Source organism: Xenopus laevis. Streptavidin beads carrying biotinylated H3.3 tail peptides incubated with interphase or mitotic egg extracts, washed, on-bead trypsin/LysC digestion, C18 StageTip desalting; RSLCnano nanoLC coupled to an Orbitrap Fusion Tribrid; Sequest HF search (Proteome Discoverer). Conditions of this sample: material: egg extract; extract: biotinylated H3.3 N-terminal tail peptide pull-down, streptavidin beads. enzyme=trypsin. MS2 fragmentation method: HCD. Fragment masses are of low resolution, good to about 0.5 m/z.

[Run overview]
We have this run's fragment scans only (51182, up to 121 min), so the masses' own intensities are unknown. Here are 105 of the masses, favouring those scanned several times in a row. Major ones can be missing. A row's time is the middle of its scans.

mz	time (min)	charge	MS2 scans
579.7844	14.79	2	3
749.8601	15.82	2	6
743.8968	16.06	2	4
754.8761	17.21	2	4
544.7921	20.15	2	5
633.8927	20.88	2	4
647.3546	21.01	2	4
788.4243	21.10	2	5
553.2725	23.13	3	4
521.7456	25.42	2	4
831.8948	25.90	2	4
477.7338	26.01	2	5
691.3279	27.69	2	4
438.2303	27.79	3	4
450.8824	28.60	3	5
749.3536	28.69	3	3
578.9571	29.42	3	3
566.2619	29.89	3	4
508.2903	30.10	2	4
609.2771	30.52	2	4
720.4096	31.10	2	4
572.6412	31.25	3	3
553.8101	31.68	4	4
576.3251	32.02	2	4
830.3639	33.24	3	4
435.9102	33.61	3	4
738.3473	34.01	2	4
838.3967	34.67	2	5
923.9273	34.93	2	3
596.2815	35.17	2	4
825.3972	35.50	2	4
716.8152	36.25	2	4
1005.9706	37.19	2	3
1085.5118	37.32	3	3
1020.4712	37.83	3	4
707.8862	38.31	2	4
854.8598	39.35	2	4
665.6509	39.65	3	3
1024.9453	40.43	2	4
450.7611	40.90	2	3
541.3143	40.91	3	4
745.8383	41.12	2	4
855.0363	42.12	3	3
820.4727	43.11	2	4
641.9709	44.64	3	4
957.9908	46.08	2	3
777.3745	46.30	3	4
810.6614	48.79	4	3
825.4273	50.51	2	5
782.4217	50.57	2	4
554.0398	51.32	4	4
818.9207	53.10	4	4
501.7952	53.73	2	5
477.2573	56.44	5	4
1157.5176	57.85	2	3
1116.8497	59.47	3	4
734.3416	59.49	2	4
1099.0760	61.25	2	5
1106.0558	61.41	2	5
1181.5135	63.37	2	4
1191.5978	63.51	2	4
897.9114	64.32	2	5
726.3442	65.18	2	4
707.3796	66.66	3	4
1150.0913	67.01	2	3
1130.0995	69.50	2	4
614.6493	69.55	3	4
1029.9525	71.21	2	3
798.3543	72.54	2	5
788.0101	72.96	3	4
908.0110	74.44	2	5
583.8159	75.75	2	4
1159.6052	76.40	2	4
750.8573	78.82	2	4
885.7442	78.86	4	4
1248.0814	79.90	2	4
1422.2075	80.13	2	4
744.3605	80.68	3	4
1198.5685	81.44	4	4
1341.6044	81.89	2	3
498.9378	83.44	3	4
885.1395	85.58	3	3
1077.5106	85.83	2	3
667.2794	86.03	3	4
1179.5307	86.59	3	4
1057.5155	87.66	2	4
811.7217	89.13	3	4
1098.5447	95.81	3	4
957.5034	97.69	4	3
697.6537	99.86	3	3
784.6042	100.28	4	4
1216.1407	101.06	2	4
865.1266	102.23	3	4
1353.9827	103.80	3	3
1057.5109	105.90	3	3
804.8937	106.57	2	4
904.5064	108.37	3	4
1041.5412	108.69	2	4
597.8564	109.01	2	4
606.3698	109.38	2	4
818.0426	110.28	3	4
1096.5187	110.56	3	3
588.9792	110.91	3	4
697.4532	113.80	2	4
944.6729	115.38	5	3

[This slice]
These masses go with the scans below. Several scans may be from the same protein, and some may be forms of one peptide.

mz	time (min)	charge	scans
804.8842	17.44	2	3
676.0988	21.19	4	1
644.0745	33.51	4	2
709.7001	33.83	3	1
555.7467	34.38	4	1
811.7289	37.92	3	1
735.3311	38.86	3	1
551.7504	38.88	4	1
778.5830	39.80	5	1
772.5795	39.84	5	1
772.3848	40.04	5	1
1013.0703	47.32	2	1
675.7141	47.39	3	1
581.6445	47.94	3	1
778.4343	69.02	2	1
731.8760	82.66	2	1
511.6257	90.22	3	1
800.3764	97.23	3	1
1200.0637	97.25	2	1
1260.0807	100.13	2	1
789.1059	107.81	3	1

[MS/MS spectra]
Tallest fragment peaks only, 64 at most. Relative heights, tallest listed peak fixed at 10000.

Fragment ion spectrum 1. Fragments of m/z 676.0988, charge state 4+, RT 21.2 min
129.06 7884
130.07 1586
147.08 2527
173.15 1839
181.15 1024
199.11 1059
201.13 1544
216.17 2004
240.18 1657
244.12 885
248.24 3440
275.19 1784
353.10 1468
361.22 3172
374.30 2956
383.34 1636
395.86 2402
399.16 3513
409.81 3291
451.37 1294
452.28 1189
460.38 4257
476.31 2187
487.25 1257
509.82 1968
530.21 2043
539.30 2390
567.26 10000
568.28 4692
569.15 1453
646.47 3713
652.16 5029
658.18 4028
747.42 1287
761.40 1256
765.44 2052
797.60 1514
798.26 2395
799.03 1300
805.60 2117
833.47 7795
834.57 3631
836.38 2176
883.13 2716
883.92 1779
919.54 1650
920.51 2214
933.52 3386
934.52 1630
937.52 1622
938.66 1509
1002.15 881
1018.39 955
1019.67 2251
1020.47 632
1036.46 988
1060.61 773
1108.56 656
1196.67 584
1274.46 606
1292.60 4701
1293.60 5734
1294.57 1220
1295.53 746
Top hit: REIPAPTATVASSKPSMSEDELEKK
Match probability: 99%
From: Eukaryotic Translation initiation factor 4 gamma 1 isoform X1 (eif4g1.L, A0A8J0V8H5)
Ions assigned: 147.08 is y1, 275.19 is y2, 761.40 is y6, 1108.56 is y9, 1292.60 is y11, 798.26 is y14(2+), 833.47 is y15(2+), 883.13 is y16(2+), 933.52 is y17(2+), 399.16 is b3, 567.26 is b5, 765.44 is b7, 383.34 is b7(2+), 836.38 is b8, 937.52 is b9, 1036.46 is b10, 797.60 is b16(2+), 1274.46 is y11-18, 747.42 is b7-18, 919.54 is b9-18, 920.51 is b9-17, 539.30 is a5, 129.06 is a1 or y1-18, 646.47 is y5 or y18(3+), 1019.67 is y19(2+) or b20-18(2+), 568.28 is b5 isotope

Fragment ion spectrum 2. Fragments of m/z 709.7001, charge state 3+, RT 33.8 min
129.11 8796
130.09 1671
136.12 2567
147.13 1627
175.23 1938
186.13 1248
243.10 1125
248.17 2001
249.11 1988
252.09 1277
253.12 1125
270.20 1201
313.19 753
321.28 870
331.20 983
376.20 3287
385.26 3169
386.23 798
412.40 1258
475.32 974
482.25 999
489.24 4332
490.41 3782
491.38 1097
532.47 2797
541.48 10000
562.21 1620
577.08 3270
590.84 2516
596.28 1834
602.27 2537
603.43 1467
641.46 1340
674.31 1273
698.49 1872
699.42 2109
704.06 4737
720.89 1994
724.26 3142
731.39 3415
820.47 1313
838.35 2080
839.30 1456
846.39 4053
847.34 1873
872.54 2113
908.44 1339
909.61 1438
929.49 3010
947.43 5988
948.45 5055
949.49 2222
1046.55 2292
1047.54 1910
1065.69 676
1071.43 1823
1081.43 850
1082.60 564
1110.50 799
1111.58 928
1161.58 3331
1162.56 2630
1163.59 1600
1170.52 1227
Top hit: IRDPNQGGKDVTDEILSGGR
Match probability: 99%
From: a variant or close relative of Eukaryotic Translation initiation factor 4 gamma 1 isoform X1 (eif4g1.L, A0A8J0V8H5)
Ions assigned: 376.20 is y4, 489.24 is y5, 602.27 is y6, 731.39 is y7, 846.39 is y8, 947.43 is y9, 1046.55 is y10, 1161.58 is y11, 674.31 is y13(2+), 929.49 is y18(2+), 270.20 is b2, 385.26 is b3, 482.25 is b4, 596.28 is b5, 724.26 is b6, 838.35 is b8, 1081.43 is b10, 541.48 is b10(2+), 590.84 is b11(2+), 641.46 is b12(2+), 252.09 is b2-18, 532.47 is b10-18(2+), 704.06 is prec-18(3+), 386.23 is b3 isotope, 847.34 is y8 isotope, 1047.54 is y10 isotope, 1082.60 is b10 isotope, 1162.56 is y11 isotope

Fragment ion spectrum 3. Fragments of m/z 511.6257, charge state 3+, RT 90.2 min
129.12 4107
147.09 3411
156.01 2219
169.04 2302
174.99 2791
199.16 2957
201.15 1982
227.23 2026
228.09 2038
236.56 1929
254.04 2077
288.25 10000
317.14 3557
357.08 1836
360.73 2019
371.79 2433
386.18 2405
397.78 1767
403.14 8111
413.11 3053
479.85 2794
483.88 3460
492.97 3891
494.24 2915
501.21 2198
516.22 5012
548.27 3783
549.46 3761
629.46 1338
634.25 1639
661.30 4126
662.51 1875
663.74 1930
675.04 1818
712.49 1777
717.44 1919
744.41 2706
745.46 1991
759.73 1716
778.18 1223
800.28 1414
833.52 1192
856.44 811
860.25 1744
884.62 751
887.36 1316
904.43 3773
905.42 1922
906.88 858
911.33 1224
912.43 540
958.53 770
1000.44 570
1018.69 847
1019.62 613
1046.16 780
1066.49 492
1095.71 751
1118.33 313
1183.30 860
Top hit: IRFMLQDLIDLR
Match probability: 90%
Alternatives: IRFMLQDIIDLR 5%
The I/L forms fit the peaks equally well.
From: Eukaryotic Translation initiation factor 4 gamma 1 isoform X1 (eif4g1.L, A0A8J0V8H5)
Ions assigned (best match): 174.99 is y1, 288.25 is y2, 403.14 is y3, 516.22 is y4, 629.46 is y5, 744.41 is y6, 492.97 is y8(2+), 548.27 is b4, 661.30 is b5, 904.43 is b7, 887.36 is b7-17, 1000.44 is b8-17, 386.18 is y3-17 or b6-18(2+), 905.42 is b7 isotope

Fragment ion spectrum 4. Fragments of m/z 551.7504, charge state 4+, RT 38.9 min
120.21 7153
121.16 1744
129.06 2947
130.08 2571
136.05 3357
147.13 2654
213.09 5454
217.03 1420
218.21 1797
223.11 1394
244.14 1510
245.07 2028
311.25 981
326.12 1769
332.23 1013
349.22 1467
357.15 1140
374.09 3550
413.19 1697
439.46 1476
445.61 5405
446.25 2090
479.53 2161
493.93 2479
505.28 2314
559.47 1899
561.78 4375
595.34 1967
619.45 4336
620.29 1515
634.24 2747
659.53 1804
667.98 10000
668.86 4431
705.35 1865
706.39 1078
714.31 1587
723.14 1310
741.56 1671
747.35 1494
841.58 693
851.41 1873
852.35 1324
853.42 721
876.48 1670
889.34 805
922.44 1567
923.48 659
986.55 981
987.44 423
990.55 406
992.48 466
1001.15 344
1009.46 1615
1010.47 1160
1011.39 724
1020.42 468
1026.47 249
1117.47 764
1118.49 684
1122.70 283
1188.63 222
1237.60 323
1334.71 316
Top hit: YSVDEEFPDLSAHNNHMAK
Match probability: 99%
From: creatine kinase (ckb.L, A0A974C888)
Ions assigned: 147.13 is y1, 218.21 is y2, 349.22 is y3, 714.31 is y6, 851.41 is y7, 922.44 is y8, 1009.46 is y9, 505.28 is y9(2+), 1122.70 is y10, 561.78 is y10(2+), 1237.60 is y11, 1334.71 is y12, 667.98 is y12(2+), 445.61 is y12(3+), 741.56 is y13(2+), 723.14 is b6, 129.06 is y1-18, 992.48 is y9-17, 705.35 is b6-18, 1020.42 is b18-18(2+), 223.11 is a2, 332.23 is b3-18 or y3-17, 619.45 is y11(2+) or b16(3+), 120.21 is imm F, 136.05 is imm Y, 706.39 is b6-18 isotope, 923.48 is y8 isotope, 1010.47 is y9 isotope

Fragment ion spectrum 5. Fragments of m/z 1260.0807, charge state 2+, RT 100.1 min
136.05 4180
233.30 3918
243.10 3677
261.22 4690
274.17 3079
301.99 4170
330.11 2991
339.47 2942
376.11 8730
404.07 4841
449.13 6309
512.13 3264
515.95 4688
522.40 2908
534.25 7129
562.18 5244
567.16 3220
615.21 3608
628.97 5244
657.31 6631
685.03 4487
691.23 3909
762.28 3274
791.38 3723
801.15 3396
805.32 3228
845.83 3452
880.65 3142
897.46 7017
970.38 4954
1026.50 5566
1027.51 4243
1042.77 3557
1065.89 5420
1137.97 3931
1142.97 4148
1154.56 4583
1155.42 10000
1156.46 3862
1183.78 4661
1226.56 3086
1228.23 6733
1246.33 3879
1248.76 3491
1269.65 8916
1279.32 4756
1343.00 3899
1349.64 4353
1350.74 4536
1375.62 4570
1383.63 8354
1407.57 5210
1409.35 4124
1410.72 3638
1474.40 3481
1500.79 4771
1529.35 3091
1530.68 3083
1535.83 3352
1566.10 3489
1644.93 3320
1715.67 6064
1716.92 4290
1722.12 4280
Top hit: IFDWIEANFNDQESSSNTFVR
Match probability: 99%
From: Eukaryotic Translation initiation factor 4 gamma 1 isoform X1 (eif4g1.L, A0A8J0V8H5)
Ions assigned: 274.17 is y2, 522.40 is y4, 897.46 is y8, 1026.50 is y9, 1154.56 is y10, 1269.65 is y11, 1383.63 is y12, 1530.68 is y13, 1644.93 is y14, 1715.67 is y15, 261.22 is b2, 376.11 is b3, 562.18 is b4, 657.31 is b5-18, 233.30 is a2, 1027.51 is y9 isotope

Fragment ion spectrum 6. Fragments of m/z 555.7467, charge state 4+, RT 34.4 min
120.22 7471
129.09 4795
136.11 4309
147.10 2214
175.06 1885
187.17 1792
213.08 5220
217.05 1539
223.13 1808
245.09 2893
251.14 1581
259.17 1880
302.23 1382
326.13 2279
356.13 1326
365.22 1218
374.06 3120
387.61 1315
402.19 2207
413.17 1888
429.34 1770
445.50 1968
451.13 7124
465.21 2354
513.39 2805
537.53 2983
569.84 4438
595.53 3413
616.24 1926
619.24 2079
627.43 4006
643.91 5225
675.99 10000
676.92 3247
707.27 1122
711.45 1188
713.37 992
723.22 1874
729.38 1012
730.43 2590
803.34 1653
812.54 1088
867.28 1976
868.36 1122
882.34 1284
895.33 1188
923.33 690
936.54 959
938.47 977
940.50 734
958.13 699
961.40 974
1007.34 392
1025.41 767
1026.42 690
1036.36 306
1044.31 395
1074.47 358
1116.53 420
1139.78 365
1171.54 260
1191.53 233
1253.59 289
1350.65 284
Relative to scan 4, the neutral mass is about 15.99 Da heavier. Shared peaks include scan 4's b6 and y1. Moved by the same mass: scan 4's y3 to 365.22, y6 to 730.43, y7 to 867.28, y8 to 938.47, y9 to 1025.41.
Top hit: YSVDEEFPDLSAHNNHM[Oxidation]AK
Match probability: 99%
From: creatine kinase (ckb.L, A0A974C888)
Ions assigned: 147.10 is y1, 365.22 is y3, 616.24 is y5, 730.43 is y6, 867.28 is y7, 938.47 is y8, 1025.41 is y9, 513.39 is y9(2+), 569.84 is y10(2+), 1253.59 is y11, 627.43 is y11(2+), 1350.65 is y12, 675.99 is y12(2+), 451.13 is y12(3+), 251.14 is b2, 465.21 is b4, 723.22 is b6, 803.34 is b14(2+), 129.09 is y1-18, 713.37 is y6-17, 223.13 is a2, 120.22 is imm F, 136.11 is imm Y, 868.36 is y7 isotope

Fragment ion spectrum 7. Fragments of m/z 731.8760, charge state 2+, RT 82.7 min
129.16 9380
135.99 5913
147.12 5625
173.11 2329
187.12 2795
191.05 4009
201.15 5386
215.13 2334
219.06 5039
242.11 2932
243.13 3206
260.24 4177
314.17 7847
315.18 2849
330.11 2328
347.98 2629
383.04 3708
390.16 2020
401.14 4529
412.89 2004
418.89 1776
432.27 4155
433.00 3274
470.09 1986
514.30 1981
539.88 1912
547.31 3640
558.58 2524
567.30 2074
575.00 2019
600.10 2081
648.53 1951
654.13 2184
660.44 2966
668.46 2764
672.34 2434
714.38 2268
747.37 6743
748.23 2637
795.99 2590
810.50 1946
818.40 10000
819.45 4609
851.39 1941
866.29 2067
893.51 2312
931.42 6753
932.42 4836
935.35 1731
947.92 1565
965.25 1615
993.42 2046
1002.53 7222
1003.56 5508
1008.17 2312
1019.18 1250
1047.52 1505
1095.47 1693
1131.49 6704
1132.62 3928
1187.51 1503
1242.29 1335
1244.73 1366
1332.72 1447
Top hit: MSIEALASLDGDLK
Match probability: 99%
From: creatine kinase (ckb.L, A0A974C888)
Ions assigned: 147.12 is y1, 260.24 is y2, 432.27 is y4, 547.31 is y5, 660.44 is y6, 747.37 is y7, 818.40 is y8, 931.42 is y9, 1002.53 is y10, 1131.49 is y11, 1244.73 is y12, 219.06 is b2, 129.16 is y1-18, 242.11 is y2-18, 243.13 is y2-17, 201.15 is b2-18, 314.17 is b3-18, 514.30 is b5-18, 191.05 is a2, 748.23 is y7 isotope, 819.45 is y8 isotope, 932.42 is y9 isotope, 1003.56 is y10 isotope, 1132.62 is y11 isotope

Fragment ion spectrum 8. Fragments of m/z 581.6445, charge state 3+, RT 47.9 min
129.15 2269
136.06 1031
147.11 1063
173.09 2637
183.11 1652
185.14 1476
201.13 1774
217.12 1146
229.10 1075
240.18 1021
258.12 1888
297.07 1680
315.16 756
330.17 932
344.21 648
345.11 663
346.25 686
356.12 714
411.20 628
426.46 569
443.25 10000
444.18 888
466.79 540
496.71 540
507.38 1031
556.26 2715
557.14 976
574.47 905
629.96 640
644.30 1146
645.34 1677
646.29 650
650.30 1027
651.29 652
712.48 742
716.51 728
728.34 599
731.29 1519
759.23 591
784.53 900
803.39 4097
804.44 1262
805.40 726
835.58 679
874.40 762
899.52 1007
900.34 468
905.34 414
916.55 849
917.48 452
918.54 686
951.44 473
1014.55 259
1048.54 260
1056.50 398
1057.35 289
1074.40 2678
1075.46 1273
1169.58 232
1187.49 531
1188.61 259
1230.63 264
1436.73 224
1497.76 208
Top hit: SLEKGESIDDLIPAQK
Match probability: 99%
From: creatine kinase (ckb.L, A0A974C888)
Ions assigned: 147.11 is y1, 346.25 is y3, 443.25 is y4, 556.26 is y5, 784.53 is y7, 899.52 is y8, 201.13 is b2, 330.17 is b3, 644.30 is b6, 731.29 is b7, 1074.40 is b10, 1187.49 is b11, 183.11 is b2-18, 1056.50 is b10-18, 1169.58 is b11-18, 173.09 is a2, 129.15 is y1-18 or y2-18(2+), 258.12 is y2-17 or b5(2+), 444.18 is y4 isotope, 557.14 is y5 isotope, 900.34 is y8 isotope, 1057.35 is b10-18 isotope, 1075.46 is b10 isotope, 1188.61 is b11 isotope

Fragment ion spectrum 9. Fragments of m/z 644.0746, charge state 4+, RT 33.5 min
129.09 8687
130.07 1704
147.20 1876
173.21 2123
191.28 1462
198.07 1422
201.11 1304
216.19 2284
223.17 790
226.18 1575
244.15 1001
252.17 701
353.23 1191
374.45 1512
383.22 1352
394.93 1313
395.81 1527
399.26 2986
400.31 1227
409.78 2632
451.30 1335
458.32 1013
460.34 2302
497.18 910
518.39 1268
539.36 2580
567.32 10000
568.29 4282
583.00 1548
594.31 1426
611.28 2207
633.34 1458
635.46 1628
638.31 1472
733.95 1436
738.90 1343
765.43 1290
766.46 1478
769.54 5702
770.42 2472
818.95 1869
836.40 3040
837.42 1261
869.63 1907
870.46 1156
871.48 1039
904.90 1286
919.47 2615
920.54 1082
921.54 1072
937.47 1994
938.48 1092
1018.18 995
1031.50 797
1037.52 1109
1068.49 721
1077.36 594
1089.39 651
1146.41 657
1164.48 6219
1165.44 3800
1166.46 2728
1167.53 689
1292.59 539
Relative to scan 1, the neutral mass is about 128.10 Da lighter. Recurring here: that scan's b3, b5, b7, b7(2+), b8, b9 and y1. Moved by the same mass, divided by the ion's charge: that scan's y6 to 633.34 (y5 here), y11 to 1164.48 (y10 here), y14(2+) to 733.95 (y13(2+) here), y15(2+) to 769.54 (y14(2+) here), y16(2+) to 818.95 (y15(2+) here).
Top hit: REIPAPTATVASSKPSMSEDELEK
Match probability: 99%
From: Eukaryotic Translation initiation factor 4 gamma 1 isoform X1 (eif4g1.L, A0A8J0V8H5)
Ions assigned: 147.20 is y1, 518.39 is y4, 633.34 is y5, 1164.48 is y10, 583.00 is y10(2+), 1292.59 is y11, 733.95 is y13(2+), 769.54 is y14(2+), 818.95 is y15(2+), 869.63 is y16(2+), 904.90 is y17(2+), 399.26 is b3, 567.32 is b5, 765.43 is b7, 383.22 is b7(2+), 836.40 is b8, 937.47 is b9, 1146.41 is y10-18, 919.47 is b9-18, 539.36 is a5, 129.09 is a1 or y1-18, 568.29 is b5 isotope, 837.42 is b8 isotope, 920.54 is b9-18 isotope, 938.48 is b9 isotope, 1165.44 is y10 isotope

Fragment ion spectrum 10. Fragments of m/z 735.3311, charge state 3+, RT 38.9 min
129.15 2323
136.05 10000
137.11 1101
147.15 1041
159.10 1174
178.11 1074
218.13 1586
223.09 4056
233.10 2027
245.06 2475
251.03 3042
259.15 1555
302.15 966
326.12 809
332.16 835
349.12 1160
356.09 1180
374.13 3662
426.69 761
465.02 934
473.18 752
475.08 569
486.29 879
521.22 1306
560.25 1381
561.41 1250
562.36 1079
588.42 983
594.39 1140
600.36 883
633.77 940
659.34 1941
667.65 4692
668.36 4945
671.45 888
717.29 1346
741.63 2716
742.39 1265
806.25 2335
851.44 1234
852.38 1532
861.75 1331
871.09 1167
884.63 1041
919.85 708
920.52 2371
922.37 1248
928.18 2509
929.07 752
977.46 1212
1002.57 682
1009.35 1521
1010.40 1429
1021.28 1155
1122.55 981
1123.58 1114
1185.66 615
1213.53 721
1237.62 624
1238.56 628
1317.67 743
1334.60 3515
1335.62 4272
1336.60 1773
The same neutral mass as scan 4, at another charge and at about the same time. The peaks in common include that scan's y7, y8, y9, y10, y11, y12, y12(2+) and y13(2+).
Top hit: YSVDEEFPDLSAHNNHMAK
Match probability: 99%
From: creatine kinase (ckb.L, A0A974C888)
Ions assigned: 147.15 is y1, 218.13 is y2, 349.12 is y3, 486.29 is y4, 600.36 is y5, 851.44 is y7, 922.37 is y8, 1009.35 is y9, 1122.55 is y10, 1237.62 is y11, 1334.60 is y12, 667.65 is y12(2+), 741.63 is y13(2+), 806.25 is y14(2+), 977.46 is y17(2+), 251.03 is b2, 465.02 is b4, 594.39 is b5, 129.15 is y1-18, 1317.67 is y12-17, 852.38 is b7-18, 1335.62 is b12-18, 223.09 is a2, 233.10 is b2-18 or b4(2+), 332.16 is b3-18 or y3-17, 928.18 is y16(2+) or b16(2+), 136.05 is imm Y, 1336.60 is b12-18 isotope

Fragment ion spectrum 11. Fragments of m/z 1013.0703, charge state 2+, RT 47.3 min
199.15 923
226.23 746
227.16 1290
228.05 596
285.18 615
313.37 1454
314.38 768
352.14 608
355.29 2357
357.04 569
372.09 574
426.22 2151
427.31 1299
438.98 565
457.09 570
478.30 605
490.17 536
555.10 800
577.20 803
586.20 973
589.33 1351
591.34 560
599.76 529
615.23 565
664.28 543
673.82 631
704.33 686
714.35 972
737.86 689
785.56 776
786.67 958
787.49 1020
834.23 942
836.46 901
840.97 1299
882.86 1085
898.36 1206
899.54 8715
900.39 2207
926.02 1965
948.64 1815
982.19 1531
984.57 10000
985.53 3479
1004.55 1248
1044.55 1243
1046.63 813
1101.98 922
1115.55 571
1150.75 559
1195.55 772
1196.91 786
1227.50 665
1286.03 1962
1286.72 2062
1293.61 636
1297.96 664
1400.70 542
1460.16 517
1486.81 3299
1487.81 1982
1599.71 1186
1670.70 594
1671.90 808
Top hit: IIQAISLNENVQLNKAEK
Match probability: 90%
From: Eukaryotic Translation initiation factor 4 gamma 1 isoform X1 (eif4g1.L, A0A8J0V8H5)
Ions assigned: 589.33 is y5, 1286.72 is y11, 1486.81 is y13, 1599.71 is y14, 1670.70 is y15, 899.54 is y16(2+), 227.16 is b2, 355.29 is b3, 426.22 is b4, 1195.55 is b11, 836.46 is b8-17, 199.15 is a2, 1487.81 is y13 isotope

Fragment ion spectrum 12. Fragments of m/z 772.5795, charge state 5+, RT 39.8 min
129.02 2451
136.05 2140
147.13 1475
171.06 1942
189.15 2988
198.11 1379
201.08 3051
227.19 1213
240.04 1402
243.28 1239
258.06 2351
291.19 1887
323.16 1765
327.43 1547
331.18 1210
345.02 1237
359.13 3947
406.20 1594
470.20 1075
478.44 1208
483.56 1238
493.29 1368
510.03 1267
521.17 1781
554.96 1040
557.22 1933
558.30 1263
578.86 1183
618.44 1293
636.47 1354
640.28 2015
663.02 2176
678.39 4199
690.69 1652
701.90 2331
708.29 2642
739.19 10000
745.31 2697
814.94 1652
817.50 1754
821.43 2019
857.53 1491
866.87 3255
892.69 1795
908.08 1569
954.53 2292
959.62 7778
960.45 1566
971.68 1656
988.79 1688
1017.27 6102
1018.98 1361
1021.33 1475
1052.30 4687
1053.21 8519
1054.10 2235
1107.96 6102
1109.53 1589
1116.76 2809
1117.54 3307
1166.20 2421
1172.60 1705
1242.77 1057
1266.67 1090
Top hit: TSSTPTPPQSTVGSAEVQAN[Deamidated]GESVHHVTVVVRPDDGSK
Match probability: 75%
From: a variant or close relative of Eukaryotic Translation initiation factor 4 gamma 1 isoform X1 (eif4g1.L, A0A8J0V8H5), if the peptide is right
Ions assigned: 147.13 is y1, 291.19 is y3, 406.20 is y4, 521.17 is y5, 618.44 is y6, 1172.60 is y11, 636.47 is y12(2+), 866.87 is y16(2+), 1017.27 is y19(2+), 678.39 is y19(3+), 1052.30 is y20(2+), 1116.76 is y21(2+), 1166.20 is y22(2+), 892.69 is y26(3+), 189.15 is b2, 971.68 is b20(2+), 1107.96 is b23(2+), 129.02 is y1-18, 954.53 is y9-18, 171.06 is b2-18, 258.06 is b3-18, 359.13 is b4-18, 557.22 is b6-18, 959.62 is y18(2+) or y28(3+)

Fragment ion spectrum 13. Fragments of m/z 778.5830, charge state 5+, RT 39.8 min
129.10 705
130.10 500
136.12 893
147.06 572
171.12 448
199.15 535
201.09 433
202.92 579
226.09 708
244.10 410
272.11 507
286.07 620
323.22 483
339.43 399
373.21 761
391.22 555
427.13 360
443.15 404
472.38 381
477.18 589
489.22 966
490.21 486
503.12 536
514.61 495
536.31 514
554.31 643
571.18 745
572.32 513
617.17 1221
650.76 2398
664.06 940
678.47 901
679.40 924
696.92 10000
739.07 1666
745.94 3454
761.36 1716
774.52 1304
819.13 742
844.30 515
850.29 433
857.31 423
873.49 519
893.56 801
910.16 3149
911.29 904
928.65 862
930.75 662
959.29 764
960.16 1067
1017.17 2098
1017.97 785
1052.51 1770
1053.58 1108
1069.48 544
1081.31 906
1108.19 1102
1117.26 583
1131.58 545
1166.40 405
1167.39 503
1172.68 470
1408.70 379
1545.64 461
Top hit: TTSTPTPPQSTVGSSEVQAN[Deamidated]GESVHHVTVVVRPDDGSK
Match probability: 80%
From: Eukaryotic Translation initiation factor 4 gamma 1 isoform X1 (eif4g1.L, A0A8J0V8H5), if the peptide is right
Ions assigned: 147.06 is y1, 774.52 is y7, 873.49 is y8, 536.31 is y10(2+), 1408.70 is y13, 1017.17 is y19(2+), 678.47 is y19(3+), 1052.51 is y20(2+), 1166.40 is y22(2+), 202.92 is b2, 391.22 is b4, 928.65 is b19(2+), 129.10 is y1-18, 503.12 is y5-18, 272.11 is b3-18, 373.21 is b4-18, 571.18 is b6-18, 739.07 is y21-18(3+) or y21-17(3+), 893.56 is b9-18 or b18(2+)

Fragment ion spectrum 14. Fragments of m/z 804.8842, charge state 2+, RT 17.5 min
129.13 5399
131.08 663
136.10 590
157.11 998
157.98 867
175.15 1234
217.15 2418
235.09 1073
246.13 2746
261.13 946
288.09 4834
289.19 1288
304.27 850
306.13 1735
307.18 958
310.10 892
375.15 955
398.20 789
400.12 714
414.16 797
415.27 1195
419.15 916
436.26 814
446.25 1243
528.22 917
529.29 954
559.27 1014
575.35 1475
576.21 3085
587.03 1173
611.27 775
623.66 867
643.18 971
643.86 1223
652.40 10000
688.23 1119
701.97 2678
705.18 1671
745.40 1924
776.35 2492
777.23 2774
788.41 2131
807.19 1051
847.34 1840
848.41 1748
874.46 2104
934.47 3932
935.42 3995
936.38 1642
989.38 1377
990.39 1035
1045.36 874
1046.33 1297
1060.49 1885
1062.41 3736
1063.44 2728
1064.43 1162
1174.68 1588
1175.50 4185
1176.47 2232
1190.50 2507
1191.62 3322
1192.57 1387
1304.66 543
Top hit: FSALQQSAAESQDAR
Match probability: 99%
From: a variant or close relative of Eukaryotic Translation initiation factor 4 gamma 1 isoform X1 (eif4g1.L, A0A8J0V8H5)
Ions assigned: 175.15 is y1, 246.13 is y2, 576.21 is y5, 705.18 is y6, 776.35 is y7, 847.34 is y8, 934.47 is y9, 1062.41 is y10, 1190.50 is y11, 652.40 is y12(2+), 235.09 is b2, 306.13 is b3, 419.15 is b4, 157.11 is y1-18, 559.27 is y5-17, 688.23 is y6-17, 217.15 is b2-18, 288.09 is b3-18, 529.29 is b5-18, 745.40 is b7-17, 1063.44 is y10 isotope

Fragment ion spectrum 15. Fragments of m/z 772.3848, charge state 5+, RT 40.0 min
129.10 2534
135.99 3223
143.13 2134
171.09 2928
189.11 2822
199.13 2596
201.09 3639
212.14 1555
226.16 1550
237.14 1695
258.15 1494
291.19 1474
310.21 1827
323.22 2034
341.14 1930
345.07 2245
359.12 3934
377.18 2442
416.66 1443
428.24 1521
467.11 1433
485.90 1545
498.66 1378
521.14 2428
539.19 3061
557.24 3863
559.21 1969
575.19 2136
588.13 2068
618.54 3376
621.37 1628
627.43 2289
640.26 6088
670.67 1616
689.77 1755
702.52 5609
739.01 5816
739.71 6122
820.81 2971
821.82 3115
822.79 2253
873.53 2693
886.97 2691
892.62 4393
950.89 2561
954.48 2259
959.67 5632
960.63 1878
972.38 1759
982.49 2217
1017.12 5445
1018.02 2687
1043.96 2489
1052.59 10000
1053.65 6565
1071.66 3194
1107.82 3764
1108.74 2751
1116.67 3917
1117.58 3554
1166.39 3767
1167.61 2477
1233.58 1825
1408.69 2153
Top hit: TSSTPTPPQSTVGSAEVQANGESVHHVTVVVRPDDGSK
Match probability: 90%
From: a variant or close relative of Eukaryotic Translation initiation factor 4 gamma 1 isoform X1 (eif4g1.L, A0A8J0V8H5)
Ions assigned: 291.19 is y3, 521.14 is y5, 618.54 is y6, 873.53 is y8, 972.38 is y9, 1071.66 is y10, 1408.69 is y13, 959.67 is y18(2+), 820.81 is y23(3+), 189.11 is b2, 377.18 is b4, 575.19 is b6, 1107.82 is b23(2+), 129.10 is y1-18, 954.48 is y9-18, 171.09 is b2-18, 258.15 is b3-18, 359.12 is b4-18, 557.24 is b6-18

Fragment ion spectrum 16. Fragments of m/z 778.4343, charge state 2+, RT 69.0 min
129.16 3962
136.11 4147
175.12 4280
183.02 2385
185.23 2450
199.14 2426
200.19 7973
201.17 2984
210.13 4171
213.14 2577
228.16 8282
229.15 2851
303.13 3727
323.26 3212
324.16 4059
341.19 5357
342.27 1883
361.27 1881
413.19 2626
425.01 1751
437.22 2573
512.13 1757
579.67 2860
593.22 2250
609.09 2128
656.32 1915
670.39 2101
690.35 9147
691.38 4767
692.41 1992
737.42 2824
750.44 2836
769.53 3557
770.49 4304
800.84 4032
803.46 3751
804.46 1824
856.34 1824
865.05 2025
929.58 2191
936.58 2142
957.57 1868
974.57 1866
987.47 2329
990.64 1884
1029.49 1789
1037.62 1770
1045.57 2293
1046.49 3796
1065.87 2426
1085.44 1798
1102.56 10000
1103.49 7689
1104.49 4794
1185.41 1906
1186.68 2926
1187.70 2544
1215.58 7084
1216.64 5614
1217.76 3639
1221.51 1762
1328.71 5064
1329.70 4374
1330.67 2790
Top hit: QVILGNQLPRFPSS
Match probability: 99%
From: Proteasome subunit beta (psmb6.L, Q3KPV9)
Ions assigned: 437.22 is y4, 593.22 is y5, 690.35 is y6, 803.46 is y7, 1045.57 is y9, 1102.56 is y10, 1215.58 is y11, 1328.71 is y12, 228.16 is b2, 341.19 is b3, 175.12 is y2-18, 1085.44 is y10-17, 210.13 is b2-18, 323.26 is b3-18, 324.16 is b3-17, 200.19 is a2, 769.53 is prec-18(2+), 691.38 is y6 isotope, 804.46 is y7 isotope, 1103.49 is y10 isotope, 1216.64 is y11 isotope, 1329.70 is y12 isotope

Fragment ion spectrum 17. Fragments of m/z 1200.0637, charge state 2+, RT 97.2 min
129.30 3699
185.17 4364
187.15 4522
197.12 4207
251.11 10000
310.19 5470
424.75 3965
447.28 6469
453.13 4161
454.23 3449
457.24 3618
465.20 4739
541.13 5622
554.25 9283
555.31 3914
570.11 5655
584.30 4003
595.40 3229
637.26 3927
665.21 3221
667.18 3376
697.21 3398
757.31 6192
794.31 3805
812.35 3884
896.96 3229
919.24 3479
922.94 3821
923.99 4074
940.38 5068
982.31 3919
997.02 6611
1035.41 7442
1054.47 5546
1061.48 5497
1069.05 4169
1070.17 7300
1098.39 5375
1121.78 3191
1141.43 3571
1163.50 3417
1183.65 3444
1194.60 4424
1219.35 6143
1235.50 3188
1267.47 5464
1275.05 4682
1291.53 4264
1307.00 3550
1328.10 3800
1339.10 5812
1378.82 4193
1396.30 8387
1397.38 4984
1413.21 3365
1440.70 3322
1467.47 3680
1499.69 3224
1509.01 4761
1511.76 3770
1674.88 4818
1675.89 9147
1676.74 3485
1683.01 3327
Top hit: MFFDALYDEDVIKEEPFYK
Match probability: 99%
From: Eukaryotic Translation initiation factor 4 gamma 1 isoform X1 (eif4g1.L, A0A8J0V8H5)
Ions assigned: 310.19 is y2, 457.24 is y3, 554.25 is y4, 812.35 is y6, 940.38 is y7, 1267.47 is y10, 1511.76 is y12, 1674.88 is y13, 541.13 is b4, 251.11 is a2, 555.31 is y4 isotope

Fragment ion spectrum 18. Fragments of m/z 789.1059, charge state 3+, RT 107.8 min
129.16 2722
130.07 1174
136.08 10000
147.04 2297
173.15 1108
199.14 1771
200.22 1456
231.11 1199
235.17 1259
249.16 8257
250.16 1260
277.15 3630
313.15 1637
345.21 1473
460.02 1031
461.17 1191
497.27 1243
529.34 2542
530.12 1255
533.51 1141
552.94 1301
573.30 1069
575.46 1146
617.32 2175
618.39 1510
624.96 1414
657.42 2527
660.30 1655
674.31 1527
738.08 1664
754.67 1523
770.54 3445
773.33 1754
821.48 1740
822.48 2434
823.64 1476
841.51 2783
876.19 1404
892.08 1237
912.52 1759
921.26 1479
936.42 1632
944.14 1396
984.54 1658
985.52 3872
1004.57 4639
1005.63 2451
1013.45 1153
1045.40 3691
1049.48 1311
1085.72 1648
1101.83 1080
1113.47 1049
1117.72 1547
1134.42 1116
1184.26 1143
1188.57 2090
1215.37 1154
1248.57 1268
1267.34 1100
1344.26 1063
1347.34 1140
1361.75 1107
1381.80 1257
Top hit: YLSDEAKELQALYALQALVVK
Match probability: 99%
From: Eukaryotic Translation initiation factor 4 gamma 1 isoform X1 (eif4g1.L, A0A8J0V8H5)
Ions assigned: 147.04 is y1, 345.21 is y3, 173.15 is y3(2+), 529.34 is y5, 657.42 is y6, 770.54 is y7, 841.51 is y8, 1004.57 is y9, 1117.72 is y10, 1188.57 is y11, 944.14 is y17(2+), 1045.40 is y19(2+), 1101.83 is y20(2+), 277.15 is b2, 936.42 is b8, 1049.48 is b9, 1248.57 is b11, 624.96 is b11(2+), 1361.75 is b12, 461.17 is b4-18, 249.16 is a2, 136.08 is imm Y, 1005.63 is y9 isotope

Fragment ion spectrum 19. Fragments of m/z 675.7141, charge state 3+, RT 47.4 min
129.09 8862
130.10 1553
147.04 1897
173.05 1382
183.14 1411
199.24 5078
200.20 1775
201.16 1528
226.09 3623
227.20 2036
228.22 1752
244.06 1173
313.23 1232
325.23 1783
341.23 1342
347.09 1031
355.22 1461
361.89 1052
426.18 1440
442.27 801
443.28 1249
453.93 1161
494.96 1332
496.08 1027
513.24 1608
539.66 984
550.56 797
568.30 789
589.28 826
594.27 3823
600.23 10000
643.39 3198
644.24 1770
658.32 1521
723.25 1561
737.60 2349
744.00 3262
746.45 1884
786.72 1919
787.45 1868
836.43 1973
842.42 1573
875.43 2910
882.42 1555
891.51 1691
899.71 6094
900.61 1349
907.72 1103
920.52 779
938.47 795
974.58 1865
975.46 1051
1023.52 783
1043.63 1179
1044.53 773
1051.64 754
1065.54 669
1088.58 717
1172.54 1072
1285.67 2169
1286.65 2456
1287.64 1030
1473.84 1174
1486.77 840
Same neutral mass as scan 11, at another charge and at about the same time. Recurring here: scan 11's b3, b4, y5, y11, y13 and y16(2+).
Top hit: IIQAISLNENVQLNKAEK
Match probability: 99%
From: Eukaryotic Translation initiation factor 4 gamma 1 isoform X1 (eif4g1.L, A0A8J0V8H5)
Ions assigned: 147.04 is y1, 347.09 is y3, 589.28 is y5, 1043.63 is y9, 1172.54 is y10, 1286.65 is y11, 643.39 is y11(2+), 1486.77 is y13, 744.00 is y13(2+), 899.71 is y16(2+), 600.23 is y16(3+), 355.22 is b3, 426.18 is b4, 875.43 is b16(2+), 129.09 is y1-18, 513.24 is y9-18(2+), 199.24 is a2, 836.43 is b8-17 or y15(2+), 1044.53 is y9 isotope, 1287.64 is y11 isotope

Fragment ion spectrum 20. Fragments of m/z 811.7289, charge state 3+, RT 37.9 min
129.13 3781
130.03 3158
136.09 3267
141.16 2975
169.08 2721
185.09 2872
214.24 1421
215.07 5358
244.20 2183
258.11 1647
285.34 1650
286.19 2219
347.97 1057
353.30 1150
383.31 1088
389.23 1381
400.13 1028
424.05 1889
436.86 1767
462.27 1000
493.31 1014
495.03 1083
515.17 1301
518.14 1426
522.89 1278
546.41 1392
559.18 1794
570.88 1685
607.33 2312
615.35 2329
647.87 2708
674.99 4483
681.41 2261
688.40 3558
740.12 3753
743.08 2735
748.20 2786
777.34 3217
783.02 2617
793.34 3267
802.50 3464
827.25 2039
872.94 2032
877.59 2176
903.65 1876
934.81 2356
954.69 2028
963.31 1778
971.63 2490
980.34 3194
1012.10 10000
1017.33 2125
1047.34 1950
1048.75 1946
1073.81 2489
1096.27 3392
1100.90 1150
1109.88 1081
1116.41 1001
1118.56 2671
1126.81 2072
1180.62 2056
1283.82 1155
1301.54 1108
Top hit: EIPAPTATVASSKPSM[Oxidation]SEDELEK
Match probability: 99%
From: Eukaryotic Translation initiation factor 4 gamma 1 isoform X1 (eif4g1.L, A0A8J0V8H5)
Ions assigned: 389.23 is y3, 518.14 is y4, 1180.62 is y10, 495.03 is y13(3+), 777.34 is y14(2+), 877.59 is y16(2+), 963.31 is y18(2+), 1012.10 is y19(2+), 674.99 is y19(3+), 1096.27 is y21(2+), 793.34 is b16(2+), 129.13 is y1-18, 258.11 is y2-18, 615.35 is y5-18, 215.07 is a2

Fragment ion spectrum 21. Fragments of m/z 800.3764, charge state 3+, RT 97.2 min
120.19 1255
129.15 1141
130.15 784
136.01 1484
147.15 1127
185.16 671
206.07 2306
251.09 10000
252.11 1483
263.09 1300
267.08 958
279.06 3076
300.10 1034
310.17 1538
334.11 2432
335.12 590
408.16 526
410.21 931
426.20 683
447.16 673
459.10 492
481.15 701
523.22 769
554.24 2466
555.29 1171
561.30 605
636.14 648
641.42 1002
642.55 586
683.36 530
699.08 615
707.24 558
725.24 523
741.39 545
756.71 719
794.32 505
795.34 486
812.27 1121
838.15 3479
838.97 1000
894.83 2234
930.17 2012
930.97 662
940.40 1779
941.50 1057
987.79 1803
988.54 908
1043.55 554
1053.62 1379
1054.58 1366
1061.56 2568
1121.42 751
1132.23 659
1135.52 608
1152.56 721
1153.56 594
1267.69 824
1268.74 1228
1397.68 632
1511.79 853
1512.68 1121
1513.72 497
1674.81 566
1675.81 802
The same neutral mass as scan 17, in a different charge state and at about the same time. Recurring here: that scan's y2, y4, y6, y7, y10, y12 and y13.
Top hit: MFFDALYDEDVIKEEPFYK
Match probability: 99%
From: Eukaryotic Translation initiation factor 4 gamma 1 isoform X1 (eif4g1.L, A0A8J0V8H5)
Ions assigned: 147.15 is y1, 310.17 is y2, 554.24 is y4, 683.36 is y5, 812.27 is y6, 940.40 is y7, 1053.62 is y8, 1152.56 is y9, 1267.69 is y10, 699.08 is y11(2+), 1511.79 is y12, 1674.81 is y13, 838.15 is y13(2+), 894.83 is y14(2+), 930.17 is y15(2+), 987.79 is y16(2+), 279.06 is b2, 426.20 is b3, 725.24 is b6, 129.15 is y1-18, 1135.52 is y9-17, 408.16 is b3-18, 523.22 is b4-18, 707.24 is b6-18, 251.09 is a2, 120.19 is imm F, 136.01 is imm Y, 555.29 is y4 isotope, 941.50 is y7 isotope, 1153.56 is y9 isotope

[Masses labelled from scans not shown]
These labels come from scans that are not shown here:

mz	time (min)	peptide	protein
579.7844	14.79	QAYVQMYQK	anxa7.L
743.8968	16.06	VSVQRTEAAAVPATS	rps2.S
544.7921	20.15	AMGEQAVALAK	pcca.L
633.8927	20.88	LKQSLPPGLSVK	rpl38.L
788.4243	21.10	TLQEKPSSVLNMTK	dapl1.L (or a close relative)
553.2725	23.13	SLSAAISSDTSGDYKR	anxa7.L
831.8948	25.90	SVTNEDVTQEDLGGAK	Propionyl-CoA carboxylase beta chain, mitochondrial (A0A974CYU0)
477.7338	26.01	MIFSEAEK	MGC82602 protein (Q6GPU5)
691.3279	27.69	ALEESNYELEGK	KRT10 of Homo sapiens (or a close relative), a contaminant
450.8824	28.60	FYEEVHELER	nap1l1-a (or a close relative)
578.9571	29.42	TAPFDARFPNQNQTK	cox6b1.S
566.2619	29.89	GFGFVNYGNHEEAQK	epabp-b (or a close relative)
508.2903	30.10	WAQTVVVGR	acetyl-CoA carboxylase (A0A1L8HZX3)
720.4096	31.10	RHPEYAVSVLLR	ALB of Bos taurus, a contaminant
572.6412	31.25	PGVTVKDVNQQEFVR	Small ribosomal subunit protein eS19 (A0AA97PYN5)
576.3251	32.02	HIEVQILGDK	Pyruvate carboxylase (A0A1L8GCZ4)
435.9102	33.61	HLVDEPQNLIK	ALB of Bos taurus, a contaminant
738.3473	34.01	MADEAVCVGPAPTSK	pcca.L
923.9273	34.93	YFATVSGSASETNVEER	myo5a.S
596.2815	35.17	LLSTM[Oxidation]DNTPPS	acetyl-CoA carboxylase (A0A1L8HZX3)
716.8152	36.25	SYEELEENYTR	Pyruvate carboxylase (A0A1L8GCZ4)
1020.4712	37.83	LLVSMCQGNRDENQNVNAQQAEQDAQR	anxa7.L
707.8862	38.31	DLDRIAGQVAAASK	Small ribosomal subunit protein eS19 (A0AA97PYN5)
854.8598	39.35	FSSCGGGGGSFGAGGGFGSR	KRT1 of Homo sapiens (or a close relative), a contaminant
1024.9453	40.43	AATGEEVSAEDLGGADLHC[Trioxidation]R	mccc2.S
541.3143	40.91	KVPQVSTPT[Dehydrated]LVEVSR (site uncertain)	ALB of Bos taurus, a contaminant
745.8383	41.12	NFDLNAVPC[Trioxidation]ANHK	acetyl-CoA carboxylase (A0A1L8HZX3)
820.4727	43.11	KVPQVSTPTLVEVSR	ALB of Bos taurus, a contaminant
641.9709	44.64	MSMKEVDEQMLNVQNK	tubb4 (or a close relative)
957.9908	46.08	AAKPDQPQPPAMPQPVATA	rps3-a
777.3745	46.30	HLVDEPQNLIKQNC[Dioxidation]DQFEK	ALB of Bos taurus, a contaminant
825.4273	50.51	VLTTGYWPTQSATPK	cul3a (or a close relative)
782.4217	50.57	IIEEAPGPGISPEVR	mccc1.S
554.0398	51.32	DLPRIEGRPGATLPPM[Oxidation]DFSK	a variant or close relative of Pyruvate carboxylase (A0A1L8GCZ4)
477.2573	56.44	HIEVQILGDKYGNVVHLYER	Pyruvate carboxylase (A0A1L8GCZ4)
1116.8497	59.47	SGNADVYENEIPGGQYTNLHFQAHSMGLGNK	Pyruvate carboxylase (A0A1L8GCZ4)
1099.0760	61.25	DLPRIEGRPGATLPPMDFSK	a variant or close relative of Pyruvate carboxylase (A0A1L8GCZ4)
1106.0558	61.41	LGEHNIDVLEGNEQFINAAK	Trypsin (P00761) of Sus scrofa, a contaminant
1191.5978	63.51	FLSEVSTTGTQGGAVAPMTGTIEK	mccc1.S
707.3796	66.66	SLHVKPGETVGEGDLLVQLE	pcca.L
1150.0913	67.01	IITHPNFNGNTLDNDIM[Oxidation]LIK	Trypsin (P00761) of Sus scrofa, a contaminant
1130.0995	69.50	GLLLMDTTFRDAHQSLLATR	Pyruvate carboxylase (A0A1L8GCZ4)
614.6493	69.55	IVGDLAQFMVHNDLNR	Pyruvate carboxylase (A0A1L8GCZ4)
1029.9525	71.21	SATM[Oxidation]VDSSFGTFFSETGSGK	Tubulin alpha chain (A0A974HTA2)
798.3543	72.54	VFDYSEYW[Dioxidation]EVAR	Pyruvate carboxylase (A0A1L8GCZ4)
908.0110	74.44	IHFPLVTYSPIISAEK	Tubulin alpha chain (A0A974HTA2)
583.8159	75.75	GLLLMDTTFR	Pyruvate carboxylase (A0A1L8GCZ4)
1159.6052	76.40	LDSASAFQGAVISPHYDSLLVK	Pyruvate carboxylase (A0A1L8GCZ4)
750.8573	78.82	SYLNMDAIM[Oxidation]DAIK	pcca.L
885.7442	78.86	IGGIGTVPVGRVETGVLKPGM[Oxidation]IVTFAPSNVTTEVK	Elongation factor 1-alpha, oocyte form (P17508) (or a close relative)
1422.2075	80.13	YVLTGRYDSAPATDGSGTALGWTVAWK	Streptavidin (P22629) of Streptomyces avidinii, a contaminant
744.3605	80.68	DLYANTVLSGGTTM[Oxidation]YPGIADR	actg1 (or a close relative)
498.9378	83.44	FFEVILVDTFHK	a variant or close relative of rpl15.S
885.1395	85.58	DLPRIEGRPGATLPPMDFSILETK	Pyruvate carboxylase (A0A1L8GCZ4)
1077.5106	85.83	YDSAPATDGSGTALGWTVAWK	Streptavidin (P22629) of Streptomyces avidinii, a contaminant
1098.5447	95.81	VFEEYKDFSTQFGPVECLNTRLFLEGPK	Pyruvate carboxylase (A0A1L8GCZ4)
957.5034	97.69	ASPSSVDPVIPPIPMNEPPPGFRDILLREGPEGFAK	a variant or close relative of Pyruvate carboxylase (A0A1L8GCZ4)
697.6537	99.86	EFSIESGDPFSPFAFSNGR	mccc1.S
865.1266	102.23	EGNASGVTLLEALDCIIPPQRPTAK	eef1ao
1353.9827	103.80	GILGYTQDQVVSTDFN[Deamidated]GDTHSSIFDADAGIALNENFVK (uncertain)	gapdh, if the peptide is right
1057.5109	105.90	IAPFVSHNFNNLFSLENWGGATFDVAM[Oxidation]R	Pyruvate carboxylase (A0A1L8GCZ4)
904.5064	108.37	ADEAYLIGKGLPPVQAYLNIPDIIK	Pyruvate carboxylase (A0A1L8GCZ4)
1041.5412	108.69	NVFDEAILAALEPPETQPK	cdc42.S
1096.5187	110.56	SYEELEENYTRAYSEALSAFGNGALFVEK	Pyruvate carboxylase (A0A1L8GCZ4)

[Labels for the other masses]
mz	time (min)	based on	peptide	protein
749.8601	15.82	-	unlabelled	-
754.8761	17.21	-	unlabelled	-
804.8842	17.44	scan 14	FSALQQSAAESQDAR	a variant or close relative of eif4g1.L
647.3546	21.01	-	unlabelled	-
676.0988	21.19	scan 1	REIPAPTATVASSKPSMSEDELEKK	eif4g1.L
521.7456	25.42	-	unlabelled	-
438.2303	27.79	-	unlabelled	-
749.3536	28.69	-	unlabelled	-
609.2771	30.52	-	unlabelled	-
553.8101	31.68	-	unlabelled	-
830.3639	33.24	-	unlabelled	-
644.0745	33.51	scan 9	REIPAPTATVASSKPSMSEDELEK	eif4g1.L
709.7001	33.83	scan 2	IRDPNQGGKDVTDEILSGGR	a variant or close relative of eif4g1.L
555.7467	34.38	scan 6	YSVDEEFPDLSAHNNHM[Oxidation]AK	ckb.L
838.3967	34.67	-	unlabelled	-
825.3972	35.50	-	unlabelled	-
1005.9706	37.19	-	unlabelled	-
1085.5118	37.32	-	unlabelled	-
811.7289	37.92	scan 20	EIPAPTATVASSKPSM[Oxidation]SEDELEK	eif4g1.L
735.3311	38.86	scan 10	YSVDEEFPDLSAHNNHMAK	ckb.L
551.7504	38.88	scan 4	YSVDEEFPDLSAHNNHMAK	ckb.L
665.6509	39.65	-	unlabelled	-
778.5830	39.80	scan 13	TTSTPTPPQSTVGSSEVQAN[Deamidated]GESVHHVTVVVRPDDGSK (uncertain)	eif4g1.L, if the peptide is right
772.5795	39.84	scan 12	TSSTPTPPQSTVGSAEVQAN[Deamidated]GESVHHVTVVVRPDDGSK (uncertain)	a variant or close relative of eif4g1.L, if the peptide is right
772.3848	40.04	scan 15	TSSTPTPPQSTVGSAEVQANGESVHHVTVVVRPDDGSK	a variant or close relative of eif4g1.L
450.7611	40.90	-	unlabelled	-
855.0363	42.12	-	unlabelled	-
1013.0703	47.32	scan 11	IIQAISLNENVQLNKAEK	eif4g1.L
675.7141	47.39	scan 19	IIQAISLNENVQLNKAEK	eif4g1.L
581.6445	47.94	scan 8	SLEKGESIDDLIPAQK	ckb.L
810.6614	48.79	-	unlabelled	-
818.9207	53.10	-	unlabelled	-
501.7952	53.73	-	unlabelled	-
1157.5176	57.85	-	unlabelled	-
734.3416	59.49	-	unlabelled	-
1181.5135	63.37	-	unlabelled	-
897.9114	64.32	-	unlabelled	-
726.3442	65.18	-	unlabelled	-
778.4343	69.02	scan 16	QVILGNQLPRFPSS	psmb6.L
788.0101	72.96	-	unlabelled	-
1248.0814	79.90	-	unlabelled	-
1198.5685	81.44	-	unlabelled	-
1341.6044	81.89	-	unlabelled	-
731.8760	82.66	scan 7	MSIEALASLDGDLK	ckb.L
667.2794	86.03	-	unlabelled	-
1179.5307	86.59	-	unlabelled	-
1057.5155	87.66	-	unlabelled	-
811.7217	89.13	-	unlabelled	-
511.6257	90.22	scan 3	IRFMLQDLIDLR	eif4g1.L
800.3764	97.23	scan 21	MFFDALYDEDVIKEEPFYK	eif4g1.L
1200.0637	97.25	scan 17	MFFDALYDEDVIKEEPFYK	eif4g1.L
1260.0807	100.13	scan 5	IFDWIEANFNDQESSSNTFVR	eif4g1.L
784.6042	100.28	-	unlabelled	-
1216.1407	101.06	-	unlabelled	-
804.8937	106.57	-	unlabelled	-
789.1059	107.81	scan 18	YLSDEAKELQALYALQALVVK	eif4g1.L
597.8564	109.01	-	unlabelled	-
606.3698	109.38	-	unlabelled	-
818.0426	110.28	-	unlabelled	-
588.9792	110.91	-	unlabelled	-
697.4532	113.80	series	likely an ethoxylated polymer, one of a series 44.026 Da apart in neutral mass	-
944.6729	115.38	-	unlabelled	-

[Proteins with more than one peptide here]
- Scans 1, 2, 3, 5, 9, 11, 14, 15, 17, 18, 19, 20 and 21: 11 peptides of Eukaryotic Translation initiation factor 4 gamma 1 isoform X1 (eif4g1.L, A0A8J0V8H5) or of its close relatives. Scans 12 and 13 may belong here too.
- Scans 4, 6, 7, 8 and 10: 3 peptides of creatine kinase (ckb.L, A0A974C888). These scans cover residues 14-32, 157-170 and 366-381 of its 381 residues.